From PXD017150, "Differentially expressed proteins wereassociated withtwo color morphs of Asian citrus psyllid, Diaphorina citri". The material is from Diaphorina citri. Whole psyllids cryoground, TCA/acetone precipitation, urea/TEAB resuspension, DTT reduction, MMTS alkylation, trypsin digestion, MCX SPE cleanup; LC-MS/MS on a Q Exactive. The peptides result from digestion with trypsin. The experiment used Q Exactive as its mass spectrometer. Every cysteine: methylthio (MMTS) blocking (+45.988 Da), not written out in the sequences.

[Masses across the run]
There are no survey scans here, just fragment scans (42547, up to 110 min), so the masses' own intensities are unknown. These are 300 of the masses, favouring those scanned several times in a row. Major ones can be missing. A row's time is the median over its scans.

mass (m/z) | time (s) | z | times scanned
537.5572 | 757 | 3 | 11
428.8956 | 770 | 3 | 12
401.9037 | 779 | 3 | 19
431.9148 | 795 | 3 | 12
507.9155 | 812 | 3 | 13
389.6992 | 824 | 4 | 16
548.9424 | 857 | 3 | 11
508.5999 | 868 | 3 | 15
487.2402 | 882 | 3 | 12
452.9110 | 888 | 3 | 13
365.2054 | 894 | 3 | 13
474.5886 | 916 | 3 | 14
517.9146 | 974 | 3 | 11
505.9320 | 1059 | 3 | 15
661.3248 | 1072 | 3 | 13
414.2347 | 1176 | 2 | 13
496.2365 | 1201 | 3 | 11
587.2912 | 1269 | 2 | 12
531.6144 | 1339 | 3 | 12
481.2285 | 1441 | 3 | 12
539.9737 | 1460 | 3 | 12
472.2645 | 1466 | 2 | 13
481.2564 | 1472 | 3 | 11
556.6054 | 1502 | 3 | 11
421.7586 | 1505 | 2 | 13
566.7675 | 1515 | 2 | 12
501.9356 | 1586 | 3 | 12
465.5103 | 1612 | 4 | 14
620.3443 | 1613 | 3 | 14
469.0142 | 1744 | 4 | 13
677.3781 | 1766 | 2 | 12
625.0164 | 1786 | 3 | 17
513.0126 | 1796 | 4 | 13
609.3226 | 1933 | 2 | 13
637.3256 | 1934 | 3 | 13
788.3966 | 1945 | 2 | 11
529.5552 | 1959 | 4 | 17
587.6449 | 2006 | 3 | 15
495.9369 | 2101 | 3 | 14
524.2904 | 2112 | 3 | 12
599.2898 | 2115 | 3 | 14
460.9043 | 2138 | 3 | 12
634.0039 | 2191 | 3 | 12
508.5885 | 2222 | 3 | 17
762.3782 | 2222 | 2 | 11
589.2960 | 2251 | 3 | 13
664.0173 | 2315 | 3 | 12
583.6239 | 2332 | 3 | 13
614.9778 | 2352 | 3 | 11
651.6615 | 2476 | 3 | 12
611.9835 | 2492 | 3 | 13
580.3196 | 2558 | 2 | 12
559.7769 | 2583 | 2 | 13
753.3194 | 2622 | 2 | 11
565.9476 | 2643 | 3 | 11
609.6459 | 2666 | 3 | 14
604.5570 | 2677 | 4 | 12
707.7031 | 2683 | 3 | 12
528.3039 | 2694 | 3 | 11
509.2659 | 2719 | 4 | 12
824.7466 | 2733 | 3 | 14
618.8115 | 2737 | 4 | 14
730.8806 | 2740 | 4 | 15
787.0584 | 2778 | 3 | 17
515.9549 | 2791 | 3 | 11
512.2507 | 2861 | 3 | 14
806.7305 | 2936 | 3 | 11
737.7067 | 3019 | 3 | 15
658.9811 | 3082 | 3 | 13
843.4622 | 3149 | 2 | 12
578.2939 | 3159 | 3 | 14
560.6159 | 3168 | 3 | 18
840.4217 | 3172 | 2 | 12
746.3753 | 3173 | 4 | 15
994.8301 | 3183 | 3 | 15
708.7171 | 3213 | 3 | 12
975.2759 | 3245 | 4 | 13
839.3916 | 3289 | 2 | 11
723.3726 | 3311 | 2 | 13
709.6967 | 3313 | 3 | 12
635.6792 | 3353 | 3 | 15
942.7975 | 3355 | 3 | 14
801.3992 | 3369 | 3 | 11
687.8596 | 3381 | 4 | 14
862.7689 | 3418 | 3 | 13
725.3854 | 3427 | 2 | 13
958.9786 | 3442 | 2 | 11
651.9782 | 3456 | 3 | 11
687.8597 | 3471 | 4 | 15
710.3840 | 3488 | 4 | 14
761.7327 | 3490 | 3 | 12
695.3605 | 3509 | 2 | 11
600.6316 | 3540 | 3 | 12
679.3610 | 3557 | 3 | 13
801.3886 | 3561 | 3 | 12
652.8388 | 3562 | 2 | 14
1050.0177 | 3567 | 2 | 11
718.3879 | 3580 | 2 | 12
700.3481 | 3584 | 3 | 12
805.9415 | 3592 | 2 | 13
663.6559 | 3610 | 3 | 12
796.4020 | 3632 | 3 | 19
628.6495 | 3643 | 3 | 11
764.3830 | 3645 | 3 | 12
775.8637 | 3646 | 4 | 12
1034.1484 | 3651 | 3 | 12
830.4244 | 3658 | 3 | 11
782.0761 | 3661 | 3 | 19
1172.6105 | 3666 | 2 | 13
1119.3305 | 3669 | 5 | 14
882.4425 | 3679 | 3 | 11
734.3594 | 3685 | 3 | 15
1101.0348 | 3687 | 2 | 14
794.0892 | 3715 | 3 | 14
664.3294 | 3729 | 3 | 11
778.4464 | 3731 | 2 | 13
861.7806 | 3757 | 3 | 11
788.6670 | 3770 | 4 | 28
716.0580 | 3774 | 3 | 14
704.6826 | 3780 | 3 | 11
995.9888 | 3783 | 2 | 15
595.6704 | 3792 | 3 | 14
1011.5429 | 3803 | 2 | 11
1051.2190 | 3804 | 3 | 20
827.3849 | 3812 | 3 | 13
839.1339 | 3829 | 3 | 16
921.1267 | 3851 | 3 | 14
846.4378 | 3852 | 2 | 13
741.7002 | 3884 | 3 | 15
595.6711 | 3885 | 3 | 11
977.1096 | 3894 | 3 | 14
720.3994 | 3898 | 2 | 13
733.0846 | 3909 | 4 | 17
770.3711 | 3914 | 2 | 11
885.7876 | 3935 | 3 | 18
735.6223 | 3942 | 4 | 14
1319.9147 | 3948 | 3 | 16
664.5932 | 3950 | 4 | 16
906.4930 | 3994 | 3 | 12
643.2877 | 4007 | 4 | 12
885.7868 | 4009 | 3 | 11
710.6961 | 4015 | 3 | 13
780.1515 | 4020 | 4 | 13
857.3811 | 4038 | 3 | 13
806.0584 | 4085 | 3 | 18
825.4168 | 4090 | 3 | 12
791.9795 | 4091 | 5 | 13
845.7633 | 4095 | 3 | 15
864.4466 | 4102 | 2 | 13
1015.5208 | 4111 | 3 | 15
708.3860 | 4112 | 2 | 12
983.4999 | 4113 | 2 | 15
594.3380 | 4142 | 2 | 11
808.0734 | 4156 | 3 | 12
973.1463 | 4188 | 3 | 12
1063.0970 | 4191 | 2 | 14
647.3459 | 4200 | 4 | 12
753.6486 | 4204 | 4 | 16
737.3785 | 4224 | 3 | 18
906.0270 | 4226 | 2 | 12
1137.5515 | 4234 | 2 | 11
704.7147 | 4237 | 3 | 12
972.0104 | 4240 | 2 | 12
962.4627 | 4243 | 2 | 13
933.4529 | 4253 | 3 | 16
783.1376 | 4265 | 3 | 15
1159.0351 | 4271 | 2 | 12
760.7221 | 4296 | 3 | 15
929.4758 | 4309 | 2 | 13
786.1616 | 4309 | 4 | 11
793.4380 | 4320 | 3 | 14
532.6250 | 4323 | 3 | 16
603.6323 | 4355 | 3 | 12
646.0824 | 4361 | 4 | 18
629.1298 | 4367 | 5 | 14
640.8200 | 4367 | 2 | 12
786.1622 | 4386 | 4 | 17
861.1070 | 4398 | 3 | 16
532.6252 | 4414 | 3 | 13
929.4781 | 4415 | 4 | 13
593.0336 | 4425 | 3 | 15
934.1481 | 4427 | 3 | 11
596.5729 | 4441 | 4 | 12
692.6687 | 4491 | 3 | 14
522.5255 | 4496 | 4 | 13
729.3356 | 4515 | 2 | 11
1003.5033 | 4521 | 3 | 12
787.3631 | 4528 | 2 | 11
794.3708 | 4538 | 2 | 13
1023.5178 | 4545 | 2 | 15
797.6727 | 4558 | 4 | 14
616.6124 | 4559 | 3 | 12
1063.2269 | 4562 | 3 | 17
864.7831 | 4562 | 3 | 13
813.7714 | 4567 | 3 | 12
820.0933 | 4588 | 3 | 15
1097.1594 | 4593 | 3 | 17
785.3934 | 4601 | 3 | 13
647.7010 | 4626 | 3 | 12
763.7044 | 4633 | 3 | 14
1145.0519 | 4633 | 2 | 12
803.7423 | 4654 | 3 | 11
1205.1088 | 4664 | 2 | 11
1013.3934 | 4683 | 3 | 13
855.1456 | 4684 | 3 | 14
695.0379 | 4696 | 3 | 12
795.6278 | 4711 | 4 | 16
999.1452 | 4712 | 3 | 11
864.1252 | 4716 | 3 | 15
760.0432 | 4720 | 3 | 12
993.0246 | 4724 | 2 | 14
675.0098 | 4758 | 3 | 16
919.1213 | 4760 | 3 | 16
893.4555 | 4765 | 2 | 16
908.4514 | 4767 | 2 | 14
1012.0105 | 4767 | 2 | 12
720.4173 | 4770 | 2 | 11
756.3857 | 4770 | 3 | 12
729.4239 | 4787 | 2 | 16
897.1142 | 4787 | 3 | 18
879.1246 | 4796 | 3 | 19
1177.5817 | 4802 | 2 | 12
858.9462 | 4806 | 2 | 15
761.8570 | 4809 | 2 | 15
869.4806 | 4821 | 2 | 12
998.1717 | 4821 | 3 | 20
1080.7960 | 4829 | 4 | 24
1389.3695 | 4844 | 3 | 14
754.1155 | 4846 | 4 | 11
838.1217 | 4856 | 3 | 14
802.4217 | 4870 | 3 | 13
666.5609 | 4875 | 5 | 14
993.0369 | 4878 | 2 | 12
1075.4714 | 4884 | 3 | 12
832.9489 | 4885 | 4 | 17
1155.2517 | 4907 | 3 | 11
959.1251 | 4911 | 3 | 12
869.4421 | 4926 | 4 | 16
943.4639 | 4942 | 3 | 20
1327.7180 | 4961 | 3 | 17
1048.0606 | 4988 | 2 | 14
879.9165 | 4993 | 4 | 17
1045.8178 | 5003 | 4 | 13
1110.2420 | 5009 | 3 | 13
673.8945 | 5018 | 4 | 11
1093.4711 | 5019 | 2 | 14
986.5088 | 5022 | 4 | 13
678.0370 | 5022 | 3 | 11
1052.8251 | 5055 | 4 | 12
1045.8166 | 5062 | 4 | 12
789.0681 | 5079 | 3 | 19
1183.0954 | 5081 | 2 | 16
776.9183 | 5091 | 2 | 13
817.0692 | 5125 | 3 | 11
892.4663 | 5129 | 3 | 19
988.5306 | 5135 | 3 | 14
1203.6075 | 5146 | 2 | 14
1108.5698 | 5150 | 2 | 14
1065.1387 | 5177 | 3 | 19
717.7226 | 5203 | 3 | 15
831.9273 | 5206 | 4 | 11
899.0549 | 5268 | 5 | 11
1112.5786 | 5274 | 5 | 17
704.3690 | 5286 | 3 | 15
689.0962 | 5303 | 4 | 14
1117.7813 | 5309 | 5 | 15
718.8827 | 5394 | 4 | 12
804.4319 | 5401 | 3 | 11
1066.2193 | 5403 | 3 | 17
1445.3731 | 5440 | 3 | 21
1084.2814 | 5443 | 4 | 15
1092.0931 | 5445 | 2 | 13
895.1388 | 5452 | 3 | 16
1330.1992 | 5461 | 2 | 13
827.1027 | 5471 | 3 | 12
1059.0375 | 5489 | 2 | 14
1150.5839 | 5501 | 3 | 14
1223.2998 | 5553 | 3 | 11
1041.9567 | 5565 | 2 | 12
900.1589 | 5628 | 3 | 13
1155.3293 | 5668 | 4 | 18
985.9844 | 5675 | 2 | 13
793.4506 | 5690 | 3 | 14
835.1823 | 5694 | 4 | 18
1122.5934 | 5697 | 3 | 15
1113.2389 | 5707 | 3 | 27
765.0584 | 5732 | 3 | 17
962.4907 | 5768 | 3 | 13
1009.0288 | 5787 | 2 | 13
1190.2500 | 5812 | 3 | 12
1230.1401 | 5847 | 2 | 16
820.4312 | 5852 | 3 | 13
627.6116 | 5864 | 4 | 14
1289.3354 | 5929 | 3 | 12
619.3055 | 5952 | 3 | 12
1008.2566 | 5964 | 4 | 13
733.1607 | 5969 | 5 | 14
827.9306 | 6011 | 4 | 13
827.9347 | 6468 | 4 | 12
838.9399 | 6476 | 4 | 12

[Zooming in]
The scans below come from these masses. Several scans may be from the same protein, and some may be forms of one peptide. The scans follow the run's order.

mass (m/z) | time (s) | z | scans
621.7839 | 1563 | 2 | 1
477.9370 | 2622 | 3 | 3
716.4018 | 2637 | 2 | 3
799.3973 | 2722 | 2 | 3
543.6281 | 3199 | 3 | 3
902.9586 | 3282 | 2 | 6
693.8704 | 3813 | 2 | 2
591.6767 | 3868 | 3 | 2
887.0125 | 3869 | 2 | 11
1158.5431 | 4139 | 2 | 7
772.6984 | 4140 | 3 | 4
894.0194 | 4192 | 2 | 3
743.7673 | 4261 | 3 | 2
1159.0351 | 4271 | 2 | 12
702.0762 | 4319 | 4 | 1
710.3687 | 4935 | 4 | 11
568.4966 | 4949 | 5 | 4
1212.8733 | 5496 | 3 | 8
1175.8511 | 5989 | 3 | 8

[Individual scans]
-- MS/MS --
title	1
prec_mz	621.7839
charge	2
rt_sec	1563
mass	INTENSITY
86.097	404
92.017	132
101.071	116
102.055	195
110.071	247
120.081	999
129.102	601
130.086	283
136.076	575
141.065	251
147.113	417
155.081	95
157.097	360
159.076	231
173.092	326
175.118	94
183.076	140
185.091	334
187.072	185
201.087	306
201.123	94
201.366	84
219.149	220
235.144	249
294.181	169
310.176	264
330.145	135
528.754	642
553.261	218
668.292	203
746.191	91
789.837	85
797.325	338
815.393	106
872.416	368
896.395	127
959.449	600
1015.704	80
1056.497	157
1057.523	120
Annotated peaks:
ion	m/z
y1 +K	147.113
y2 +F	294.181
y6	815.393
y7 +G	872.416
y8 +S	959.449
y9 +P	1056.497
y9++	528.754
b2 +AD	187.072
y1-H2O	129.102
y1-NH3	130.086
a2	159.076
int(PS-CO)	157.097
int(PS)	185.091
immonium Q	101.071
immonium F	120.081
immonium Y	136.076
Proposed sequence: ADPSGSQE[Methyl]YFK
Assignment confidence: highly likely, 85%
Also possible: anything else (less likely, 15%)

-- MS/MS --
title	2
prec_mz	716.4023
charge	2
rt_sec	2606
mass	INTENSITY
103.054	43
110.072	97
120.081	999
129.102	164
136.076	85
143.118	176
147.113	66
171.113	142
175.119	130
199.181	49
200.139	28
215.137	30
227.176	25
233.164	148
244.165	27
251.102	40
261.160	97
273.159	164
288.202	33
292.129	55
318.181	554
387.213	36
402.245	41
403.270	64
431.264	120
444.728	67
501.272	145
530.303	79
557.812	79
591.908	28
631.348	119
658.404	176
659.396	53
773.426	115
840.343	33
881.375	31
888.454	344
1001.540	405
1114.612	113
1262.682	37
Annotated peaks:
ion	m/z
y1 +R	175.119
y2 +L	288.202
y3 +N	402.245
y4 +Q	530.303
y5 +K	658.404
y6 +D	773.426
y6++	387.213
y7 +D	888.454
y7++	444.728
y8 +I	1001.540
y8++	501.272
y9 +I	1114.612
y9++	557.812
y10++ +F	631.348
b2 +GL	171.113
b3 +F	318.181
b4 +I	431.264
a2	143.118
a4	403.270
int(II-CO)	199.181
int(II)	227.176
int(LF-CO)	233.164
int(LF)	261.160
immonium F	120.081
Proposed sequence: GLFIIDDKQNLR
Assignment confidence: almost certain, 99%
Also possible: none found

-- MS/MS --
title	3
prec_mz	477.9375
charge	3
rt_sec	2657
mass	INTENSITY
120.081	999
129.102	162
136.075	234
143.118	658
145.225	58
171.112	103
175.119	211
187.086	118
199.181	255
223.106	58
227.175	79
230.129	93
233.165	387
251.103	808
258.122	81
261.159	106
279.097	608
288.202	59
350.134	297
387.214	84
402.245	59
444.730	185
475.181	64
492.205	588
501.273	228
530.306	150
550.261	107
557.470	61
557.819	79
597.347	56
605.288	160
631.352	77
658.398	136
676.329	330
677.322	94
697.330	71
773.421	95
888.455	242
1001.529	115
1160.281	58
Same neutral mass as scan 2, in a different charge state. Shared peaks include that scan's y6, y6++, y7, y7++, y8, y8++, y9++ and y10++.
Annotated peaks:
ion	m/z
y1 +R	175.119
y2 +L	288.202
y3 +N	402.245
y4 +Q	530.306
y5 +K	658.398
y6 +D	773.421
y6++	387.214
y7 +D	888.455
y7++	444.730
y8 +I	1001.529
y8++	501.273
y9++ +I	557.819
y10++ +F	631.352
b2 +GL	171.112
a2	143.118
int(II-CO)	199.181
int(II)	227.175
int(LF-CO)	233.165
int(LF)	261.159
immonium F	120.081
Proposed sequence: GLFIIDDKQNLR
Assignment confidence: almost certain, 99%
Also possible: none found

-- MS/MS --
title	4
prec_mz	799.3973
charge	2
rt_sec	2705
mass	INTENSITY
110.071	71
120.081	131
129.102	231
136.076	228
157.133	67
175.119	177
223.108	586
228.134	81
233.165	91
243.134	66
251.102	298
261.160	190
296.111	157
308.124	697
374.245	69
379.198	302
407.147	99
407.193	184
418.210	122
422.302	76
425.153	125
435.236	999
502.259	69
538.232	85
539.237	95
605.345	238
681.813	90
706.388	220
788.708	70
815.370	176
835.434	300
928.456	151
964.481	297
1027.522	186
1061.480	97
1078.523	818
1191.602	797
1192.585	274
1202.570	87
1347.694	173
Annotated peaks:
ion	m/z
y1 +R	175.119
y3 +PY	435.236
y5 +GI	605.345
y6 +T	706.388
y7 +E	835.434
y8 +E	964.481
y9 +N	1078.523
y10 +L	1191.602
y12 +GV	1347.694
b2 +SY	251.102
b3 +G	308.124
b4 +V	407.193
y3-NH3	418.210
y9-NH3	1061.480
a2	223.108
a4	379.198
int(LN)	228.134
immonium Y	136.076
Proposed sequence: SYGVLNEETGIPYR
Assignment confidence: almost certain, 99%
Also possible: none found

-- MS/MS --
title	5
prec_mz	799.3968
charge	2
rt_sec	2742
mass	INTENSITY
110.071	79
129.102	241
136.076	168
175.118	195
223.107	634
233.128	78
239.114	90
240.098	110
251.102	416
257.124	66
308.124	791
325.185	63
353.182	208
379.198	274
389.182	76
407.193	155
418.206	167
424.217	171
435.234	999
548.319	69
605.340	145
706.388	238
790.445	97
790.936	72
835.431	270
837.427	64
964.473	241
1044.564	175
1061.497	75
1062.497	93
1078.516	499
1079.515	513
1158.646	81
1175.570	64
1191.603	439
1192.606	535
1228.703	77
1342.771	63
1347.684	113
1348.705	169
The same precursor as scan 4. Recurring here: scan 4's y3, y5, y6, y7, y8, y9, y10 and y12.
Annotated peaks:
ion	m/z
y1 +R	175.118
y3 +PY	435.234
y4 +I	548.319
y5 +G	605.340
y6 +T	706.388
y7 +E	835.431
y8 +E	964.473
y9 +N	1078.516
y10 +L	1191.603
y12 +GV	1347.684
b2 +SY	251.102
b3 +G	308.124
b4 +V	407.193
y3-NH3	418.206
y9-NH3	1061.497
b4-H2O	389.182
a2	223.107
a4	379.198
immonium Y	136.076
y9-NH3 isotope	1062.497
y9 isotope	1079.515
y10 isotope	1192.606
Proposed sequence: SYGVLNEETGIPYR
Assignment confidence: almost certain, 99%
Also possible: none found

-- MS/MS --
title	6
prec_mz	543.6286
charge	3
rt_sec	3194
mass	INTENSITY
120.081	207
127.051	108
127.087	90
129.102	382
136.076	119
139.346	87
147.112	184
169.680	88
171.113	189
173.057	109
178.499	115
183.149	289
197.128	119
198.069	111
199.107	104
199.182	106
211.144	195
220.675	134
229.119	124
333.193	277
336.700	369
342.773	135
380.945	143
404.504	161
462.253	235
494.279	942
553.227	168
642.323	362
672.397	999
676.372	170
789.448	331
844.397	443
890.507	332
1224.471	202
Annotated peaks:
ion	m/z
y1 +K	147.112
y4 +LSD	462.253
y6 +PI	672.397
y6++	336.700
y9++ +MAI	494.279
b7	642.323
b9 +MA	844.397
y1-H2O	129.102
int(GL)	171.113
int(GD)	173.057
int(IP-CO)	183.149
int(IP)	211.144
Proposed sequence: NKGGLGDMAIPILSDK
Assignment confidence: highly likely, 90%
Also possible: none found

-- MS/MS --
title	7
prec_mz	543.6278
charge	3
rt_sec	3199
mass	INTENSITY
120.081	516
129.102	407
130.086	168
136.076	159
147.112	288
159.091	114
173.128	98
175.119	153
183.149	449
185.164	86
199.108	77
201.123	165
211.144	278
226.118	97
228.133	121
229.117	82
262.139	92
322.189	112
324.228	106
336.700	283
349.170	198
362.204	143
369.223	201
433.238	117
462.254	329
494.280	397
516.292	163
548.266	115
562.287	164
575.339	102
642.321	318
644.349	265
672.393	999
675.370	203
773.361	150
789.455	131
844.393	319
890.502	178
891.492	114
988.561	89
The same precursor as scan 6 and at about the same time. Shared peaks include that scan's b7, b9, y1, y4, y6, y6++ and y9++.
Annotated peaks:
ion	m/z
y1 +K	147.112
y2 +D	262.139
y3 +S	349.170
y4 +L	462.254
y5 +I	575.339
y6 +P	672.393
y6++	336.700
y9++ +MAI	494.280
b7	642.321
b8 +M	773.361
b9 +A	844.393
y1-H2O	129.102
y1-NH3	130.086
b2-NH3	226.118
b14-H2O++	675.370
int(LS-CO)	173.128
int(IP-CO)	183.149
int(LS)	201.123
int(IP)	211.144
int(GGL)	228.133
int(IPI)	324.228
Proposed sequence: NKGGLGDMAIPILSDK
Assignment confidence: almost certain, 99%
Also possible: none found

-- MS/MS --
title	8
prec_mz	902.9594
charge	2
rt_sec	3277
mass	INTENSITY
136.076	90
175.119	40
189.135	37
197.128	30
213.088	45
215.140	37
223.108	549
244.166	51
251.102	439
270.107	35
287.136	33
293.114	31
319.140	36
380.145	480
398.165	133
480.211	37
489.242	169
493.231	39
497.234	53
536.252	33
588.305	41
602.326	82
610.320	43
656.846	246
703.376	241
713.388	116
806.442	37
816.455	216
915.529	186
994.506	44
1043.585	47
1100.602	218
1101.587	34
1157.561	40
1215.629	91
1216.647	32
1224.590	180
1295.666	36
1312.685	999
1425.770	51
Annotated peaks: none made
Proposed sequence: no confident match

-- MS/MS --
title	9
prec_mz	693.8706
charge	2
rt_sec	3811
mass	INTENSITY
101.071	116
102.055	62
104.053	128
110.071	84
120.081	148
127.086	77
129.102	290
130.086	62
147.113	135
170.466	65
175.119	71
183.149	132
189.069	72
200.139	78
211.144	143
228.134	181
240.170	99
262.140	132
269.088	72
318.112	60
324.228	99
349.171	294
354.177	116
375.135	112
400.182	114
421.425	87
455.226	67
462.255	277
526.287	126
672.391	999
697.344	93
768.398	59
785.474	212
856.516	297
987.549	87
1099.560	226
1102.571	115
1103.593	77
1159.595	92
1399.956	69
Compared with scan 7, this peptide measures about 242.13 Da lighter. The peaks in common include scan 7's y1, y2, y3, y4 and y6. Moved by the same mass: that scan's b7 to 400.182 (b5 here).
Annotated peaks:
ion	m/z
y1 +K	147.113
y2 +D	262.140
y3 +S	349.171
y4 +L	462.255
y6 +PI	672.391
y7 +I	785.474
y8 +A	856.516
y9 +M	987.549
y10 +D	1102.571
y11 +G	1159.595
b3 +GGL	228.134
b5 +GD	400.182
y1-H2O	129.102
y1-NH3	130.086
a3	200.139
int(IP-CO)	183.149
int(IP)	211.144
int(DMA)	318.112
int(IPI)	324.228
int(GDMA)	375.135
int(PILSD)	526.287
immonium M	104.053
Proposed sequence: GGLGDMAIPILSDK
Assignment confidence: almost certain, 99%
Also possible: none found

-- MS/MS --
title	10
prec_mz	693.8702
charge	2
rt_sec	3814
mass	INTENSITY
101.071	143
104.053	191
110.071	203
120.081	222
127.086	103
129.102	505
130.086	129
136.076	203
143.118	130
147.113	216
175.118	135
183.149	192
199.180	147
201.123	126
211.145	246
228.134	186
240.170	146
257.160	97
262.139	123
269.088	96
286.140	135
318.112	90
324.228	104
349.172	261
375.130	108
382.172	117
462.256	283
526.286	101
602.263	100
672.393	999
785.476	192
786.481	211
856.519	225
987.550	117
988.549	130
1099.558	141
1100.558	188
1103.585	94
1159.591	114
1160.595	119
The same precursor as scan 9 and at about the same time. The peaks in common include that scan's y2, y3, y4, y6, y7, y8, y9 and y11.
Annotated peaks:
ion	m/z
y1 +K	147.113
y2 +D	262.139
y3 +S	349.172
y4 +L	462.256
y6 +PI	672.393
y7 +I	785.476
y8 +A	856.519
y9 +M	987.550
y11 +GD	1159.591
b3 +GGL	228.134
b7	602.263
y1-H2O	129.102
y1-NH3	130.086
b5-H2O	382.172
int(IP-CO)	183.149
int(LS)	201.123
int(IP)	211.145
int(LGD)	286.140
int(DMA)	318.112
int(IPI)	324.228
int(GDMA)	375.130
int(PILSD)	526.286
immonium M	104.053
y9 isotope	988.549
y11 isotope	1160.595
Proposed sequence: GGLGDMAIPILSDK
Assignment confidence: almost certain, 99%
Also possible: none found

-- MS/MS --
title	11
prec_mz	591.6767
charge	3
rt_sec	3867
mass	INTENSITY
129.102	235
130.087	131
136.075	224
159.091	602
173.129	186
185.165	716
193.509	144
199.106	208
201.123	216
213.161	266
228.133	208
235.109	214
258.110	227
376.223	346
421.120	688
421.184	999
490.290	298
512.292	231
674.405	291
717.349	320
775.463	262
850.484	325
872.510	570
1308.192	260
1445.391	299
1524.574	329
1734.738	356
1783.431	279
Annotated peaks:
ion	m/z
y4	490.290
y6 +LA	674.405
y7 +T	775.463
y8 +P	872.510
b2 +VL	213.161
b3 +Y	376.223
y1-H2O	129.102
y1-NH3	130.087
a2	185.165
immonium Y	136.075
Proposed sequence: VLYALNLNPTLATIEK
Assignment confidence: highly likely, 90%
Also possible: none found

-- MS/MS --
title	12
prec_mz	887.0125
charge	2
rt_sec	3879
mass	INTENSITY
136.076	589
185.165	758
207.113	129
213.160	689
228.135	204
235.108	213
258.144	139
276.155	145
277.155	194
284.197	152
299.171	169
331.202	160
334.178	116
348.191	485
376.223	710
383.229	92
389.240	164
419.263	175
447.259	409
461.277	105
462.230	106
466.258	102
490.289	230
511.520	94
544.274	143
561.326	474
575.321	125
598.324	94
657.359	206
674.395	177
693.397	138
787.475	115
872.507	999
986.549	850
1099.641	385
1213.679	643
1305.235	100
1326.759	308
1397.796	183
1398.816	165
The same neutral mass as scan 11, in a different charge state and at about the same time. Recurring here: that scan's b2, b3, y4 and y8.
Annotated peaks:
ion	m/z
y2 +EK	276.155
y3 +I	389.240
y4 +T	490.289
y5 +A	561.326
y8 +PTL	872.507
y9 +N	986.549
y10 +L	1099.641
y11 +N	1213.679
y12 +L	1326.759
y13 +A	1397.796
b2 +VL	213.160
b3 +Y	376.223
b4 +A	447.259
b6 +LN	674.395
b7 +L	787.475
y2-H2O	258.144
b6-NH3	657.359
a2	185.165
a4	419.263
int(YA-CO)	207.113
int(LN)	228.135
int(YA)	235.108
int(LY)	277.155
int(ALN)	299.171
int(LYA)	348.191
int(PTLA)	383.229
int(LYAL)	461.277
immonium Y	136.076
Proposed sequence: VLYALNLNPTLATIEK
Assignment confidence: almost certain, 99%
Also possible: none found

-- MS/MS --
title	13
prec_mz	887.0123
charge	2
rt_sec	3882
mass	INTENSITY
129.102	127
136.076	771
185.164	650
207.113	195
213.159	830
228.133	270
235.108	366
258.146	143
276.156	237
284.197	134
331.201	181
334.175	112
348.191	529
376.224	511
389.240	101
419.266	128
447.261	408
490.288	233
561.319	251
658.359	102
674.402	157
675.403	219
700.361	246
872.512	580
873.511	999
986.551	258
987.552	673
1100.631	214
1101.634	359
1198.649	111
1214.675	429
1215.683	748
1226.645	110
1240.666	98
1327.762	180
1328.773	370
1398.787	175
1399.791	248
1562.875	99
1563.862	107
Same precursor as scan 12 and at about the same time. Recurring here: that scan's b3, b4, y2, y3, y4, y5, y8 and y9.
Annotated peaks:
ion	m/z
y2 +EK	276.156
y3 +I	389.240
y4 +T	490.288
y5 +A	561.319
y6 +L	674.402
y8 +PT	872.512
y9 +N	986.551
b2 +VL	213.159
b3 +Y	376.224
b4 +A	447.261
y1-H2O	129.102
y2-H2O	258.146
a2	185.164
a4	419.266
int(YA-CO)	207.113
int(LN)	228.133
int(YA)	235.108
int(LYA)	348.191
immonium Y	136.076
Proposed sequence: VLYALNLNPTLATIEK
Assignment confidence: almost certain, 99%
Also possible: none found

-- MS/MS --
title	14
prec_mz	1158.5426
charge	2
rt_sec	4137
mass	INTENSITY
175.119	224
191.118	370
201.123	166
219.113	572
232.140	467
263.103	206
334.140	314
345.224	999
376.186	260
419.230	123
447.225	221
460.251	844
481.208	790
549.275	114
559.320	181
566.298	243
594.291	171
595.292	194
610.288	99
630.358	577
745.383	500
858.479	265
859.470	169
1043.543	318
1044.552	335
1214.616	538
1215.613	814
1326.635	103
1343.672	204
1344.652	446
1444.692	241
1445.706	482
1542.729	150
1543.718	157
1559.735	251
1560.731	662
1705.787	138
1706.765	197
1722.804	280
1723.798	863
Annotated peaks:
ion	m/z
y1 +R	175.119
y2 +G	232.140
y3 +L	345.224
y4 +D	460.251
y5 +V	559.320
y6 +A	630.358
y7 +D	745.383
y10 +GQI	1043.543
y12 +GN	1214.616
y14 +TE	1444.692
y15 +D	1559.735
y16 +Y	1722.804
b2 +FA	219.113
b4 +FD	481.208
b5 +I	594.291
y13-NH3	1326.635
a2	191.118
a5	566.298
int(FD)	263.103
int(AFD)	334.140
int(FDI)	376.186
int(AFDI)	447.225
y10 isotope	1044.552
Proposed sequence: FAFDIYDTEGNGQIDAVDLGR
Assignment confidence: almost certain, 99%
Also possible: none found

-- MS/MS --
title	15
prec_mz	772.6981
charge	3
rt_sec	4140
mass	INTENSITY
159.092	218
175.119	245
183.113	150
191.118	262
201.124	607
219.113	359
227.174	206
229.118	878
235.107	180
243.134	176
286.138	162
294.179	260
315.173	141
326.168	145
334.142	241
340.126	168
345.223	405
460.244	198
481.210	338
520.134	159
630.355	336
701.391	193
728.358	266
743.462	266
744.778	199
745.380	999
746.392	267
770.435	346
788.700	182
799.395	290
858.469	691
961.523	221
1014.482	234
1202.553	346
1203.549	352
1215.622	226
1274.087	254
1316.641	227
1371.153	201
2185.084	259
The same neutral mass as scan 14, at another charge and at about the same time. The peaks in common include scan 14's b2, b4, y1, y3, y4, y6 and y7.
Annotated peaks:
ion	m/z
y1 +R	175.119
y3 +LG	345.223
y4 +D	460.244
y6 +AV	630.355
y7 +D	745.380
y8 +I	858.469
b2 +FA	219.113
b4 +FD	481.210
y7-NH3	728.358
a2	191.118
int(DAV)	286.138
int(AFD)	334.142
Proposed sequence: FAFDIYDTEGNGQIDAVDLGR
Assignment confidence: highly likely, 90%
Also possible: none found

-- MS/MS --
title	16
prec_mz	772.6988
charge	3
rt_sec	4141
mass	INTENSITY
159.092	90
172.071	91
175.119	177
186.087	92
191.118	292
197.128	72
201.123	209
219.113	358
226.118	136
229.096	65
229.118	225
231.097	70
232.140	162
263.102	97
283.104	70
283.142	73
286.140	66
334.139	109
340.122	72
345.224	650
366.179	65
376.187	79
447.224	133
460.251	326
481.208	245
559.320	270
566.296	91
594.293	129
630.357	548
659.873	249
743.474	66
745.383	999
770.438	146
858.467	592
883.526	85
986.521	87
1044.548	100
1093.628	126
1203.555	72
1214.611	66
Same precursor as scan 15 and at about the same time. Recurring here: scan 15's b2, b4, y1, y3, y4, y6, y7 and y8.
Annotated peaks:
ion	m/z
y1 +R	175.119
y2 +G	232.140
y3 +L	345.224
y4 +D	460.251
y5 +V	559.320
y6 +A	630.357
y7 +D	745.383
y8 +I	858.467
y9 +Q	986.521
y12 +GNG	1214.611
b2 +FA	219.113
b3 +F	366.179
b4 +D	481.208
b5 +I	594.293
a2	191.118
a5	566.296
int(GN)	172.071
int(GQ)	186.087
int(DI-CO)	201.123
int(DI)	229.118
int(TE)	231.097
int(FD)	263.102
int(DAV)	286.140
int(AFD)	334.139
int(FDI)	376.187
int(AFDI)	447.224
Proposed sequence: FAFDIYDTEGNGQIDAVDLGR
Assignment confidence: almost certain, 99%
Also possible: none found

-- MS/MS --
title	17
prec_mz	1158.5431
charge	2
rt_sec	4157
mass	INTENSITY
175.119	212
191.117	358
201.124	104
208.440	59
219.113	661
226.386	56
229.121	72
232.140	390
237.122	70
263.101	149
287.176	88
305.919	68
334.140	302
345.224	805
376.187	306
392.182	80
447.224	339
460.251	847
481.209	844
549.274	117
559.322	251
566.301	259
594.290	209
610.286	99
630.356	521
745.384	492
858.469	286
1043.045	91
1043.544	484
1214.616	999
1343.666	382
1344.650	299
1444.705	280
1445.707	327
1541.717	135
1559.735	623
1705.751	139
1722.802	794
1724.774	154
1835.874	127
Same neutral mass as scan 15, in a different charge state and at about the same time. Recurring here: scan 15's b2, b4, y1, y3, y4, y6, y7 and y8.
Annotated peaks:
ion	m/z
y1 +R	175.119
y2 +G	232.140
y3 +L	345.224
y4 +D	460.251
y5 +V	559.322
y6 +A	630.356
y7 +D	745.384
y8 +I	858.469
y10 +GQ	1043.544
y12 +GN	1214.616
y13 +E	1343.666
y14 +T	1444.705
y15 +D	1559.735
y16 +Y	1722.802
y17 +I	1835.874
b2 +FA	219.113
b4 +FD	481.209
b5 +I	594.290
y15-H2O	1541.717
y16-NH3	1705.751
a2	191.117
a5	566.301
int(FD)	263.101
int(AFD)	334.140
int(FDI)	376.187
int(DIY)	392.182
int(AFDI)	447.224
y14 isotope	1445.707
Proposed sequence: FAFDIYDTEGNGQIDAVDLGR
Assignment confidence: almost certain, 98%
Also possible: none found

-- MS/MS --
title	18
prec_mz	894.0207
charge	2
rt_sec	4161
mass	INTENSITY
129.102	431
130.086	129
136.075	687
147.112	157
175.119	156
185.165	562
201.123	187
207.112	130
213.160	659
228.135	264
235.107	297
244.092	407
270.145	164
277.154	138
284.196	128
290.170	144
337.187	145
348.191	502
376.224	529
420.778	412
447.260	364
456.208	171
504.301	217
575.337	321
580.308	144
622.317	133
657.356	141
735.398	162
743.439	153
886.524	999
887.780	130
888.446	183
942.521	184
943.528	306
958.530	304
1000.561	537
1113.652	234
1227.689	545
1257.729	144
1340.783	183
Relative to scan 12, the neutral mass is about 14.02 Da heavier. The peaks in common include scan 12's b2, b3 and b4. Shifted by that mass: scan 12's y2 to 290.170, y4 to 504.301, y5 to 575.337, y8 to 886.524, y9 to 1000.561.
Annotated peaks:
ion	m/z
y1 +K	147.112
y2 +E[Methyl]	290.170
y4 +TI	504.301
y5 +A	575.337
y8 +PTL	886.524
y9 +N	1000.561
y10 +L	1113.652
y11 +N	1227.689
y12 +L	1340.783
b2 +VL	213.160
b3 +Y	376.224
b4 +A	447.260
y1-H2O	129.102
y1-NH3	130.086
b6-NH3	657.356
a2	185.165
int(YA-CO)	207.112
int(LN)	228.135
int(YA)	235.107
int(LY)	277.154
int(LYA)	348.191
immonium Y	136.075
Proposed sequence: VLYALNLNPTLATIE[Methyl]K
Assignment confidence: highly likely, 90%
Also possible: none found

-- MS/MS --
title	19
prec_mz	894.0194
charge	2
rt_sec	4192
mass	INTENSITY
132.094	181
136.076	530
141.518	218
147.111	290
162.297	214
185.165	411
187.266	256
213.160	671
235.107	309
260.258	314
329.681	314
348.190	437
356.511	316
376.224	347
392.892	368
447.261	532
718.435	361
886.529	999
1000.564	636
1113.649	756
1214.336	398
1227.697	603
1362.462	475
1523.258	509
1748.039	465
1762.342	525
Same precursor as scan 18. Recurring here: scan 18's b2, b3, b4, y1, y8, y9, y10 and y11.
Annotated peaks:
ion	m/z
y1 +K	147.111
y8	886.529
y9 +N	1000.564
y10 +L	1113.649
y11 +N	1227.697
b2 +VL	213.160
b3 +Y	376.224
b4 +A	447.261
a2	185.165
int(YA)	235.107
int(LYA)	348.190
immonium Y	136.076
Proposed sequence: VLYALNLNPTLATIE[Methyl]K
Assignment confidence: more likely than not, 80%
Also possible: anything else (less likely, 20%)

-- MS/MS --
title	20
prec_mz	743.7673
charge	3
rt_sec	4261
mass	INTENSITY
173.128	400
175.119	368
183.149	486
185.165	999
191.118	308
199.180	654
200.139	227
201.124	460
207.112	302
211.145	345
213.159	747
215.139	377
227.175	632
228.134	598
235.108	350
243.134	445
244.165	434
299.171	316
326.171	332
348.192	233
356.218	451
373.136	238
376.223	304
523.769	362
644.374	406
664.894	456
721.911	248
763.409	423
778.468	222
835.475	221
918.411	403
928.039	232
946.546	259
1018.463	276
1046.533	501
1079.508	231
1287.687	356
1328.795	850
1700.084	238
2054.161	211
Against scan 12, the neutral mass is about 456.27 Da heavier. Shared peaks include that scan's b2 and b3. Moved by the same mass: scan 12's y4 to 946.546 (y9 here), y8 to 1328.795 (y13 here).
Annotated peaks:
ion	m/z
y9	946.546
y13	1328.795
y13++	664.894
y14++ +N	721.911
y15++ +L	778.468
y16++ +N	835.475
b2 +VL	213.159
b3 +Y	376.223
a2	185.165
int(LGG)	228.134
int(ALN)	299.171
int(LYA)	348.192
Proposed sequence: VLYALNLNPTLATIEKLGGTK
Assignment confidence: highly likely, 90%
Also possible: none found

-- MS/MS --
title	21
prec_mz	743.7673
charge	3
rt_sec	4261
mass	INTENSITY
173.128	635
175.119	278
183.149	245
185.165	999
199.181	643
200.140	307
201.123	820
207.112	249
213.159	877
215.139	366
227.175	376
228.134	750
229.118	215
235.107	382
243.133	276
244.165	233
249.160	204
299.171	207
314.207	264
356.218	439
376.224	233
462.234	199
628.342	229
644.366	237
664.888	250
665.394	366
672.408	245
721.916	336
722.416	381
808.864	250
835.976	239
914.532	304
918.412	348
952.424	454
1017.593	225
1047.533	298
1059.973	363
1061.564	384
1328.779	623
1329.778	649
Same precursor as scan 20 and at about the same time. Recurring here: scan 20's b2, b3, y13, y13++ and y14++.
Annotated peaks:
ion	m/z
y10	1017.593
y13 +PTL	1328.779
y13++	664.888
y14++ +N	721.916
b2 +VL	213.159
b3 +Y	376.224
a2	185.165
int(LGG)	228.134
int(ALN)	299.171
int(YALN)	462.234
y13++ isotope	665.394
y14++ isotope	722.416
y13 isotope	1329.778
Proposed sequence: VLYALNLNPTLATIEKLGGTK
Assignment confidence: highly likely, 90%
Also possible: none found

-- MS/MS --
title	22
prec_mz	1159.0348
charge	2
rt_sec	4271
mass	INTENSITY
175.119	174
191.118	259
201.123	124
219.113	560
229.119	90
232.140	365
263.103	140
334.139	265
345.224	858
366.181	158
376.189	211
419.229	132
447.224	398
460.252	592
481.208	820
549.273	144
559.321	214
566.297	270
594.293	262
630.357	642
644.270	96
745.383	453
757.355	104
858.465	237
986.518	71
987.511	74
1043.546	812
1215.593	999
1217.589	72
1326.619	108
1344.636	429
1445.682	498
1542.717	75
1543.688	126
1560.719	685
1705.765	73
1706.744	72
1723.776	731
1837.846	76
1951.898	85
Relative to scan 16, the neutral mass is about 0.98 Da heavier. Shared peaks include scan 16's y2, y3, y4, y5, y6, y7, y8 and y9. Moved by the same mass: scan 16's y12 to 1215.593.
Annotated peaks:
ion	m/z
y1 +R	175.119
y2 +G	232.140
y3 +L	345.224
y4 +D	460.252
y5 +V	559.321
y6 +A	630.357
y7 +D	745.383
y8 +I	858.465
y9 +Q	986.518
y10 +G	1043.546
y12 +GN[Deamidated]	1215.593
y13 +E	1344.636
y14 +T	1445.682
y15 +D	1560.719
y16 +Y	1723.776
y18 +DI	1951.898
b2 +FA	219.113
b3 +F	366.181
b4 +D	481.208
b5 +I	594.293
b6 +Y	757.355
y13-H2O	1326.619
y15-H2O	1542.717
y15-NH3	1543.688
y16-H2O	1705.765
y16-NH3	1706.744
a2	191.118
a5	566.297
int(DI-CO)	201.123
int(DI)	229.119
int(FD)	263.103
int(AFD)	334.139
int(FDI)	376.189
int(AFDI)	447.224
Proposed sequence: FAFDIYDTEGN[Deamidated]GQIDAVDLGR
Assignment confidence: almost certain, 98%
Also possible: none found

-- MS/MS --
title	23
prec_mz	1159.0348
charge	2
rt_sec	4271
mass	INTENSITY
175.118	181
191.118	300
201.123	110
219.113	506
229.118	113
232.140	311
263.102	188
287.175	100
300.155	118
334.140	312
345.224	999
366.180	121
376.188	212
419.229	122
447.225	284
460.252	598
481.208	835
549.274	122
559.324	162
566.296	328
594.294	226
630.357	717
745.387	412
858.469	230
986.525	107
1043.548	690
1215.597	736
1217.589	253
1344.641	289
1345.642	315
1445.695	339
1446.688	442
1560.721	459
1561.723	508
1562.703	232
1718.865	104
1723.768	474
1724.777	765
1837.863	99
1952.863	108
Same precursor as scan 22 and at about the same time. Recurring here: that scan's y8, y9, y10, y12, y13, y14, y15 and y16.
Annotated peaks:
ion	m/z
y1 +R	175.118
y2 +G	232.140
y3 +L	345.224
y4 +D	460.252
y5 +V	559.324
y6 +A	630.357
y7 +D	745.387
y8 +I	858.469
y9 +Q	986.525
y10 +G	1043.548
y12 +GN[Deamidated]	1215.597
y13 +E	1344.641
y14 +T	1445.695
y15 +D	1560.721
y16 +Y	1723.768
b2 +FA	219.113
b3 +F	366.180
b4 +D	481.208
b5 +I	594.294
a2	191.118
a5	566.296
int(DI-CO)	201.123
int(DI)	229.118
int(FD)	263.102
int(IDA)	300.155
int(AFD)	334.140
int(FDI)	376.188
int(AFDI)	447.225
y13 isotope	1345.642
y14 isotope	1446.688
y15 isotope	1561.723
y16 isotope	1724.777
Proposed sequence: FAFDIYDTEGN[Deamidated]GQIDAVDLGR
Assignment confidence: almost certain, 98%
Also possible: none found

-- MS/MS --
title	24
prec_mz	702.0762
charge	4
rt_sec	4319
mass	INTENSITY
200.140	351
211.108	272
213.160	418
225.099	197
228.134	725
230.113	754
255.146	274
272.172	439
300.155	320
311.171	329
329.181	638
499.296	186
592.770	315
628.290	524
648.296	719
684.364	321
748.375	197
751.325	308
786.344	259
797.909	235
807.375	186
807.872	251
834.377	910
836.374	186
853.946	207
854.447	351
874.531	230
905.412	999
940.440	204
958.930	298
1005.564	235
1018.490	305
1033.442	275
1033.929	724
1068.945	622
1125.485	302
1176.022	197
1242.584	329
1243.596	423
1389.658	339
Annotated peaks:
ion	m/z
y2 +PR	272.172
y4 +NI	499.296
y5 +C	648.296
y6 +W	834.377
y7 +A	905.412
y8 +L	1018.490
y10 +SH	1242.584
y11 +F	1389.658
y13++ +SH	807.375
y16++ +STD	958.930
y18++ +AC	1068.945
y19++ +I	1125.485
b2 +IN	228.134
b3 +T	329.181
y2-NH3	255.146
b2-NH3	211.108
b3-H2O	311.171
a2	200.140
int(VI)	213.160
int(SH)	225.099
int(TQ)	230.113
y13++ isotope	807.872
y10 isotope	1243.596
Proposed sequence: INTQVIACSTDSHFSHLAWCNIPR
Assignment confidence: almost certain, 99%
Also possible: none found

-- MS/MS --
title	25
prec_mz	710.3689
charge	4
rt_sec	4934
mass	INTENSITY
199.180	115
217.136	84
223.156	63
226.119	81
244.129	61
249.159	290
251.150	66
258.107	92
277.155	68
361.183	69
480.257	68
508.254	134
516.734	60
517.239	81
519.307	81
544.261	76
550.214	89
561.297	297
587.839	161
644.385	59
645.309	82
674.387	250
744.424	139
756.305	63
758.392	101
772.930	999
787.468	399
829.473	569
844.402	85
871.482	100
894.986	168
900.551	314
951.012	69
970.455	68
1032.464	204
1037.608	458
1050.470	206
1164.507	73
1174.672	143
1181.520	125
Annotated peaks:
ion	m/z
y3 +GER	361.183
y5 +SL	561.297
y6 +I	674.387
y7 +L	787.468
y8 +I	900.551
y9 +H	1037.608
y9++	519.307
y10 +H	1174.672
y10++	587.839
y11++ +L	644.385
y13++ +AE	744.424
y14++ +G	772.930
y15++ +L	829.473
y16++ +M	894.986
b2 +LY	277.155
b9	1050.470
b10 +M	1181.520
b9-H2O	1032.464
b9-H2O++	516.734
a2	249.159
int(LH-CO)	223.156
int(DK)	244.129
int(LH)	251.150
int(QE)	258.107
Proposed sequence: LYDKQEDGTMLGAELHHILISLGER
Assignment confidence: almost certain, 99%
Also possible: none found

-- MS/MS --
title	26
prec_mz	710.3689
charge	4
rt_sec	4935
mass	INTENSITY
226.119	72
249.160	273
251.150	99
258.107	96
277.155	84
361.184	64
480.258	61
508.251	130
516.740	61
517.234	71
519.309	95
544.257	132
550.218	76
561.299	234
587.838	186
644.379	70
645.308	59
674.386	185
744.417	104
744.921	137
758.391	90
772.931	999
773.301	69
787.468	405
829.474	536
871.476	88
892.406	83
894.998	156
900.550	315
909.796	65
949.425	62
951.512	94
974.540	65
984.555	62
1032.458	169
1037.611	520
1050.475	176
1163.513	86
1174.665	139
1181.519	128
The same precursor as scan 25 and at about the same time. Shared peaks include scan 25's y9++, y10, y10++, y11++, y13++, y14++, y15++ and y16++.
Annotated peaks:
ion	m/z
y3 +GER	361.184
y5 +SL	561.299
y6 +I	674.386
y7 +L	787.468
y8 +I	900.550
y9 +H	1037.611
y9++	519.309
y10 +H	1174.665
y10++	587.838
y11++ +L	644.379
y13++ +AE	744.417
y14++ +G	772.931
y15++ +L	829.474
y16++ +M	894.998
b2 +LY	277.155
b7	892.406
b8 +G	949.425
b9 +T	1050.475
b10 +M	1181.519
b9-H2O	1032.458
b9-H2O++	516.740
b10-H2O	1163.513
a2	249.160
int(LH)	251.150
int(QE)	258.107
y13++ isotope	744.921
Proposed sequence: LYDKQEDGTMLGAELHHILISLGER
Assignment confidence: almost certain, 99%
Also possible: none found

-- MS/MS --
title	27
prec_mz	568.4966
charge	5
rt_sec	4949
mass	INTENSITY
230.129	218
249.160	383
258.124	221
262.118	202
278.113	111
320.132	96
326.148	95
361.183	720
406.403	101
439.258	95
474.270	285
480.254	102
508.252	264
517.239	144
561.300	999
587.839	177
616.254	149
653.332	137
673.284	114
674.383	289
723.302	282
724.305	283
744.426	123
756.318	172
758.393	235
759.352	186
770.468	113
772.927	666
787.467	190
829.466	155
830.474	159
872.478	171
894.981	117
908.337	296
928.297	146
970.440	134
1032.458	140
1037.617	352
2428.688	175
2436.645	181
The same neutral mass as scan 25, in a different charge state and at about the same time. The peaks in common include that scan's y6, y7, y9, y10++, y13++, y14++, y15++ and y16++.
Annotated peaks:
ion	m/z
y3 +GER	361.183
y4 +L	474.270
y5 +S	561.300
y6 +I	674.383
y7 +L	787.467
y9 +HI	1037.617
y10++ +H	587.839
y13++ +AEL	744.426
y14++ +G	772.927
y15++ +L	829.466
y16++ +M	894.981
b6-H2O	759.352
b9-H2O	1032.458
a2	249.160
Proposed sequence: LYDKQEDGTMLGAELHHILISLGER
Assignment confidence: highly likely, 90%
Also possible: none found

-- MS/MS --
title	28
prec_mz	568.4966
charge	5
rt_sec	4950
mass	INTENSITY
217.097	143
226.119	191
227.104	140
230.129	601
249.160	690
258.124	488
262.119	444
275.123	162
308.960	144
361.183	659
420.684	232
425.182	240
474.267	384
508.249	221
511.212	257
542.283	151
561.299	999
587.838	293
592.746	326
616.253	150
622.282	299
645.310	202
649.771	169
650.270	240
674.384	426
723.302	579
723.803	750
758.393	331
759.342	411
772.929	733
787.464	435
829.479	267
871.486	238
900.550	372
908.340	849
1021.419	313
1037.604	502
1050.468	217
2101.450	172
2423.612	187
The same precursor as scan 27 and at about the same time. Shared peaks include that scan's y4, y5, y6, y7, y9, y10++, y14++ and y15++.
Annotated peaks:
ion	m/z
y3 +GER	361.183
y4 +L	474.267
y5 +S	561.299
y6 +I	674.384
y7 +L	787.464
y8 +I	900.550
y9 +H	1037.604
y10++ +H	587.838
y14++	772.929
y15++ +L	829.479
b9	1050.468
a2	249.160
int(HH)	275.123
Proposed sequence: LYDKQEDGTMLGAELHHILISLGER
Assignment confidence: highly likely, 90%
Also possible: none found
Probably mixed in: AWFNYLCHCQGIR (3+), giving b2 258.124, y5 622.282, y6 759.342, y7 908.340, y8 1021.419

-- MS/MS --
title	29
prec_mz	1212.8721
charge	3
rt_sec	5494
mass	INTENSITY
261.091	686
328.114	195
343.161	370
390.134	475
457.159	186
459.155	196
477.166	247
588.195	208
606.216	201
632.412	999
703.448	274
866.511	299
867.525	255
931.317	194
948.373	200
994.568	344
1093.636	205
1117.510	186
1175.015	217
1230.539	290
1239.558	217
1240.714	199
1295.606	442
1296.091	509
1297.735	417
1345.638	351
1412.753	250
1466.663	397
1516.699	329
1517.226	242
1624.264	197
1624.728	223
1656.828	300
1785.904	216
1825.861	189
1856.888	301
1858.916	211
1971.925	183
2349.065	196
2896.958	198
Annotated peaks:
ion	m/z
y5	632.412
y6 +A	703.448
y7 +Y	866.511
y8 +Q	994.568
y9 +V	1093.636
y10 +F	1240.714
y11 +G	1297.735
y12 +D	1412.753
y14 +DE	1656.828
y15 +E	1785.904
y16 +A	1856.888
y17 +D	1971.925
y19++ +CL	1117.510
y20 +D	2349.065
y20++	1175.015
y22++ +LQ	1295.606
y25++ +NEV	1466.663
y28++ +SEV	1624.264
b2 +ME	261.091
b3 +E	390.134
b4 +S	477.166
b5 +E	606.216
b8 +VNE	948.373
y21-NH3++	1230.539
b4-H2O	459.155
b5-H2O	588.195
b8-NH3	931.317
int(EVN)	343.161
Proposed sequence: MEESEVNEVLQDCLDAEDEDGFVQYAPFLKK
Assignment confidence: almost certain, 99%
Also possible: none found

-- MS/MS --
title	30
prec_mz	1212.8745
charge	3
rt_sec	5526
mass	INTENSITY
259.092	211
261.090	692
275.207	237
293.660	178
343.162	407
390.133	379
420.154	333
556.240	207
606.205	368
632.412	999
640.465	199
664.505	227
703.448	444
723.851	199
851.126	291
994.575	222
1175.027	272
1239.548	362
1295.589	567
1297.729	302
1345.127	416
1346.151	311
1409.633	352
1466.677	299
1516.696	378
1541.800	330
The same precursor as scan 29. Recurring here: that scan's b5, y5, y6, y8, y11, y20++, y22++ and y25++.
Annotated peaks:
ion	m/z
y2 +KK	275.207
y5 +PFL	632.412
y6 +A	703.448
y8 +QY	994.575
y11 +GFV	1297.729
y13 +ED	1541.800
y20++	1175.027
y22++ +LQ	1295.589
y23++ +V	1345.127
y25++ +NE	1466.677
b2 +ME	261.090
b3 +E	390.133
b5 +SE	606.205
int(EE)	259.092
int(EVN)	343.162
Proposed sequence: MEESEVNEVLQDCLDAEDEDGFVQYAPFLKK
Assignment confidence: highly likely, 90%
Also possible: none found

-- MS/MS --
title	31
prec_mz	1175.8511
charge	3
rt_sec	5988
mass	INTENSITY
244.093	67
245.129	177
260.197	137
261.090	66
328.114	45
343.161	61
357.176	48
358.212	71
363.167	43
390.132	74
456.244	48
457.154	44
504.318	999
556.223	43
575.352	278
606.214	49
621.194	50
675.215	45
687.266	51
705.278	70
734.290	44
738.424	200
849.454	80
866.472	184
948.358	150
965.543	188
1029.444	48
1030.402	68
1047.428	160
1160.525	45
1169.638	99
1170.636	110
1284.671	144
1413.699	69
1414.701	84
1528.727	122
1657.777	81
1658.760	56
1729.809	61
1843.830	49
Annotated peaks:
ion	m/z
y2 +LK	260.197
y4 +PF	504.318
y5 +A	575.352
y6 +Y	738.424
y7 +Q	866.472
y8 +V	965.543
y10 +GF	1169.638
y11 +D	1284.671
y12 +E	1413.699
y13 +D	1528.727
y14 +E	1657.777
y16 +DA	1843.830
y7-NH3	849.454
int(NE)	244.093
int(PF)	245.129
int(EVN)	343.161
int(LQD)	357.176
int(PFL)	358.212
int(QYA)	363.167
int(NEVL)	456.244
y10 isotope	1170.636
y12 isotope	1414.701
Proposed sequence: M[Oxidation]EESEVNEVLQDCLDAEDEDGFVQYAPFLK via the M+1 peak
Assignment confidence: highly likely, 85%
Also possible: anything else (less likely, 15%)

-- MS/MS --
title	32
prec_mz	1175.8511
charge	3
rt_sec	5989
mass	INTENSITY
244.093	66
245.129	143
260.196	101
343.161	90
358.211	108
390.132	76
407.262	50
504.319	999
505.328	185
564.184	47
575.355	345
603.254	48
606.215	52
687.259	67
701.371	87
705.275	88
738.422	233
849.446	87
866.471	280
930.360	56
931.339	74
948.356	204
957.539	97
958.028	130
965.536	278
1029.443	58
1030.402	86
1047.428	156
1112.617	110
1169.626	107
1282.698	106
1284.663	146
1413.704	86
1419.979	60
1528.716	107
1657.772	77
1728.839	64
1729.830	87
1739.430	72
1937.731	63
Annotated peaks:
ion	m/z
y2 +LK	260.196
y3 +F	407.262
y4 +P	504.319
y5 +A	575.355
y6 +Y	738.422
y7 +Q	866.471
y8 +V	965.536
y9 +F	1112.617
y10 +G	1169.626
y11 +D	1284.663
y12 +E	1413.704
y13 +D	1528.716
y14 +E	1657.772
y15 +A	1728.839
y7-NH3	849.446
int(NE)	244.093
int(PF)	245.129
int(EVN)	343.161
int(PFL)	358.211
y15 isotope	1729.830
Proposed sequence: M[Oxidation]EESEVNEVLQDCLDAEDEDGFVQYAPFLK via the M+1 peak
Assignment confidence: highly likely, 85%
Also possible: anything else (less likely, 15%)

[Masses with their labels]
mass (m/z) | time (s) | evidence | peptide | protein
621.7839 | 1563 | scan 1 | ADPSGSQE[Methyl]YFK | thioredoxin-dependent peroxiredoxin (A0A1S4E9G9)
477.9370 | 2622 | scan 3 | GLFIIDDKQNLR | thioredoxin-dependent peroxiredoxin (A0A1S4E9G9)
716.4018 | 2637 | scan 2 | GLFIIDDKQNLR | thioredoxin-dependent peroxiredoxin (A0A1S4E9G9)
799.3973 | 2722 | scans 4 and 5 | SYGVLNEETGIPYR | thioredoxin-dependent peroxiredoxin (A0A1S4E9G9)
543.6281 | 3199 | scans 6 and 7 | NKGGLGDMAIPILSDK | thioredoxin-dependent peroxiredoxin (A0A1S4E9G9)
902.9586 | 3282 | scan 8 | unknown | -
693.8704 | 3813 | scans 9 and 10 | GGLGDMAIPILSDK | thioredoxin-dependent peroxiredoxin (A0A1S4E9G9)
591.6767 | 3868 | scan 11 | VLYALNLNPTLATIEK | Myosin light chain alkali (A0A1S3CZ62)
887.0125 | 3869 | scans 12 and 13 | VLYALNLNPTLATIEK | Myosin light chain alkali (A0A1S3CZ62)
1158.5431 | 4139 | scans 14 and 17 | FAFDIYDTEGNGQIDAVDLGR | Myosin light chain alkali (A0A1S3CZ62)
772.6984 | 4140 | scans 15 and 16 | FAFDIYDTEGNGQIDAVDLGR | Myosin light chain alkali (A0A1S3CZ62)
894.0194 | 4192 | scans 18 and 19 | VLYALNLNPTLATIE[Methyl]K | Myosin light chain alkali (A0A1S3CZ62)
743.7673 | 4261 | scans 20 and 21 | VLYALNLNPTLATIEKLGGTK | Myosin light chain alkali (A0A1S3CZ62)
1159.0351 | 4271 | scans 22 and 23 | FAFDIYDTEGN[Deamidated]GQIDAVDLGR | Myosin light chain alkali (A0A1S3CZ62)
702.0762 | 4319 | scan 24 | INTQVIACSTDSHFSHLAWCNIPR | thioredoxin-dependent peroxiredoxin (A0A1S4E9G9)
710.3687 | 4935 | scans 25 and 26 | LYDKQEDGTMLGAELHHILISLGER | Myosin light chain alkali (A0A1S3CZ62)
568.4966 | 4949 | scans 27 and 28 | LYDKQEDGTMLGAELHHILISLGER | Myosin light chain alkali (A0A1S3CZ62)
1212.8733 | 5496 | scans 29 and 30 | MEESEVNEVLQDCLDAEDEDGFVQYAPFLKK | Myosin light chain alkali (A0A1S3CZ62)
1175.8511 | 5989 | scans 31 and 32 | M[Oxidation]EESEVNEVLQDCLDAEDEDGFVQYAPFLK via the M+1 peak | Myosin light chain alkali (A0A1S3CZ62)

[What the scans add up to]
- Scans 1, 2, 3, 4, 5, 6, 7, 9, 10 and 24: 6 peptides of thioredoxin-dependent peroxiredoxin (LOC103507521, A0A1S4E9G9). These scans cover residues 65-104, 111-136 and 182-192 of its 195 residues.
- Scans 11, 12, 13, 14, 15, 16, 17, 18, 20, 21, 22, 23, 25, 26, 27, 28, 29, 30, 31 and 32: 6 peptides of Myosin light chain alkali (LOC103508000, A0A1S3CZ62). These scans cover residues 14-55 and 91-146 of its 157 residues. Scan 19 may belong here too.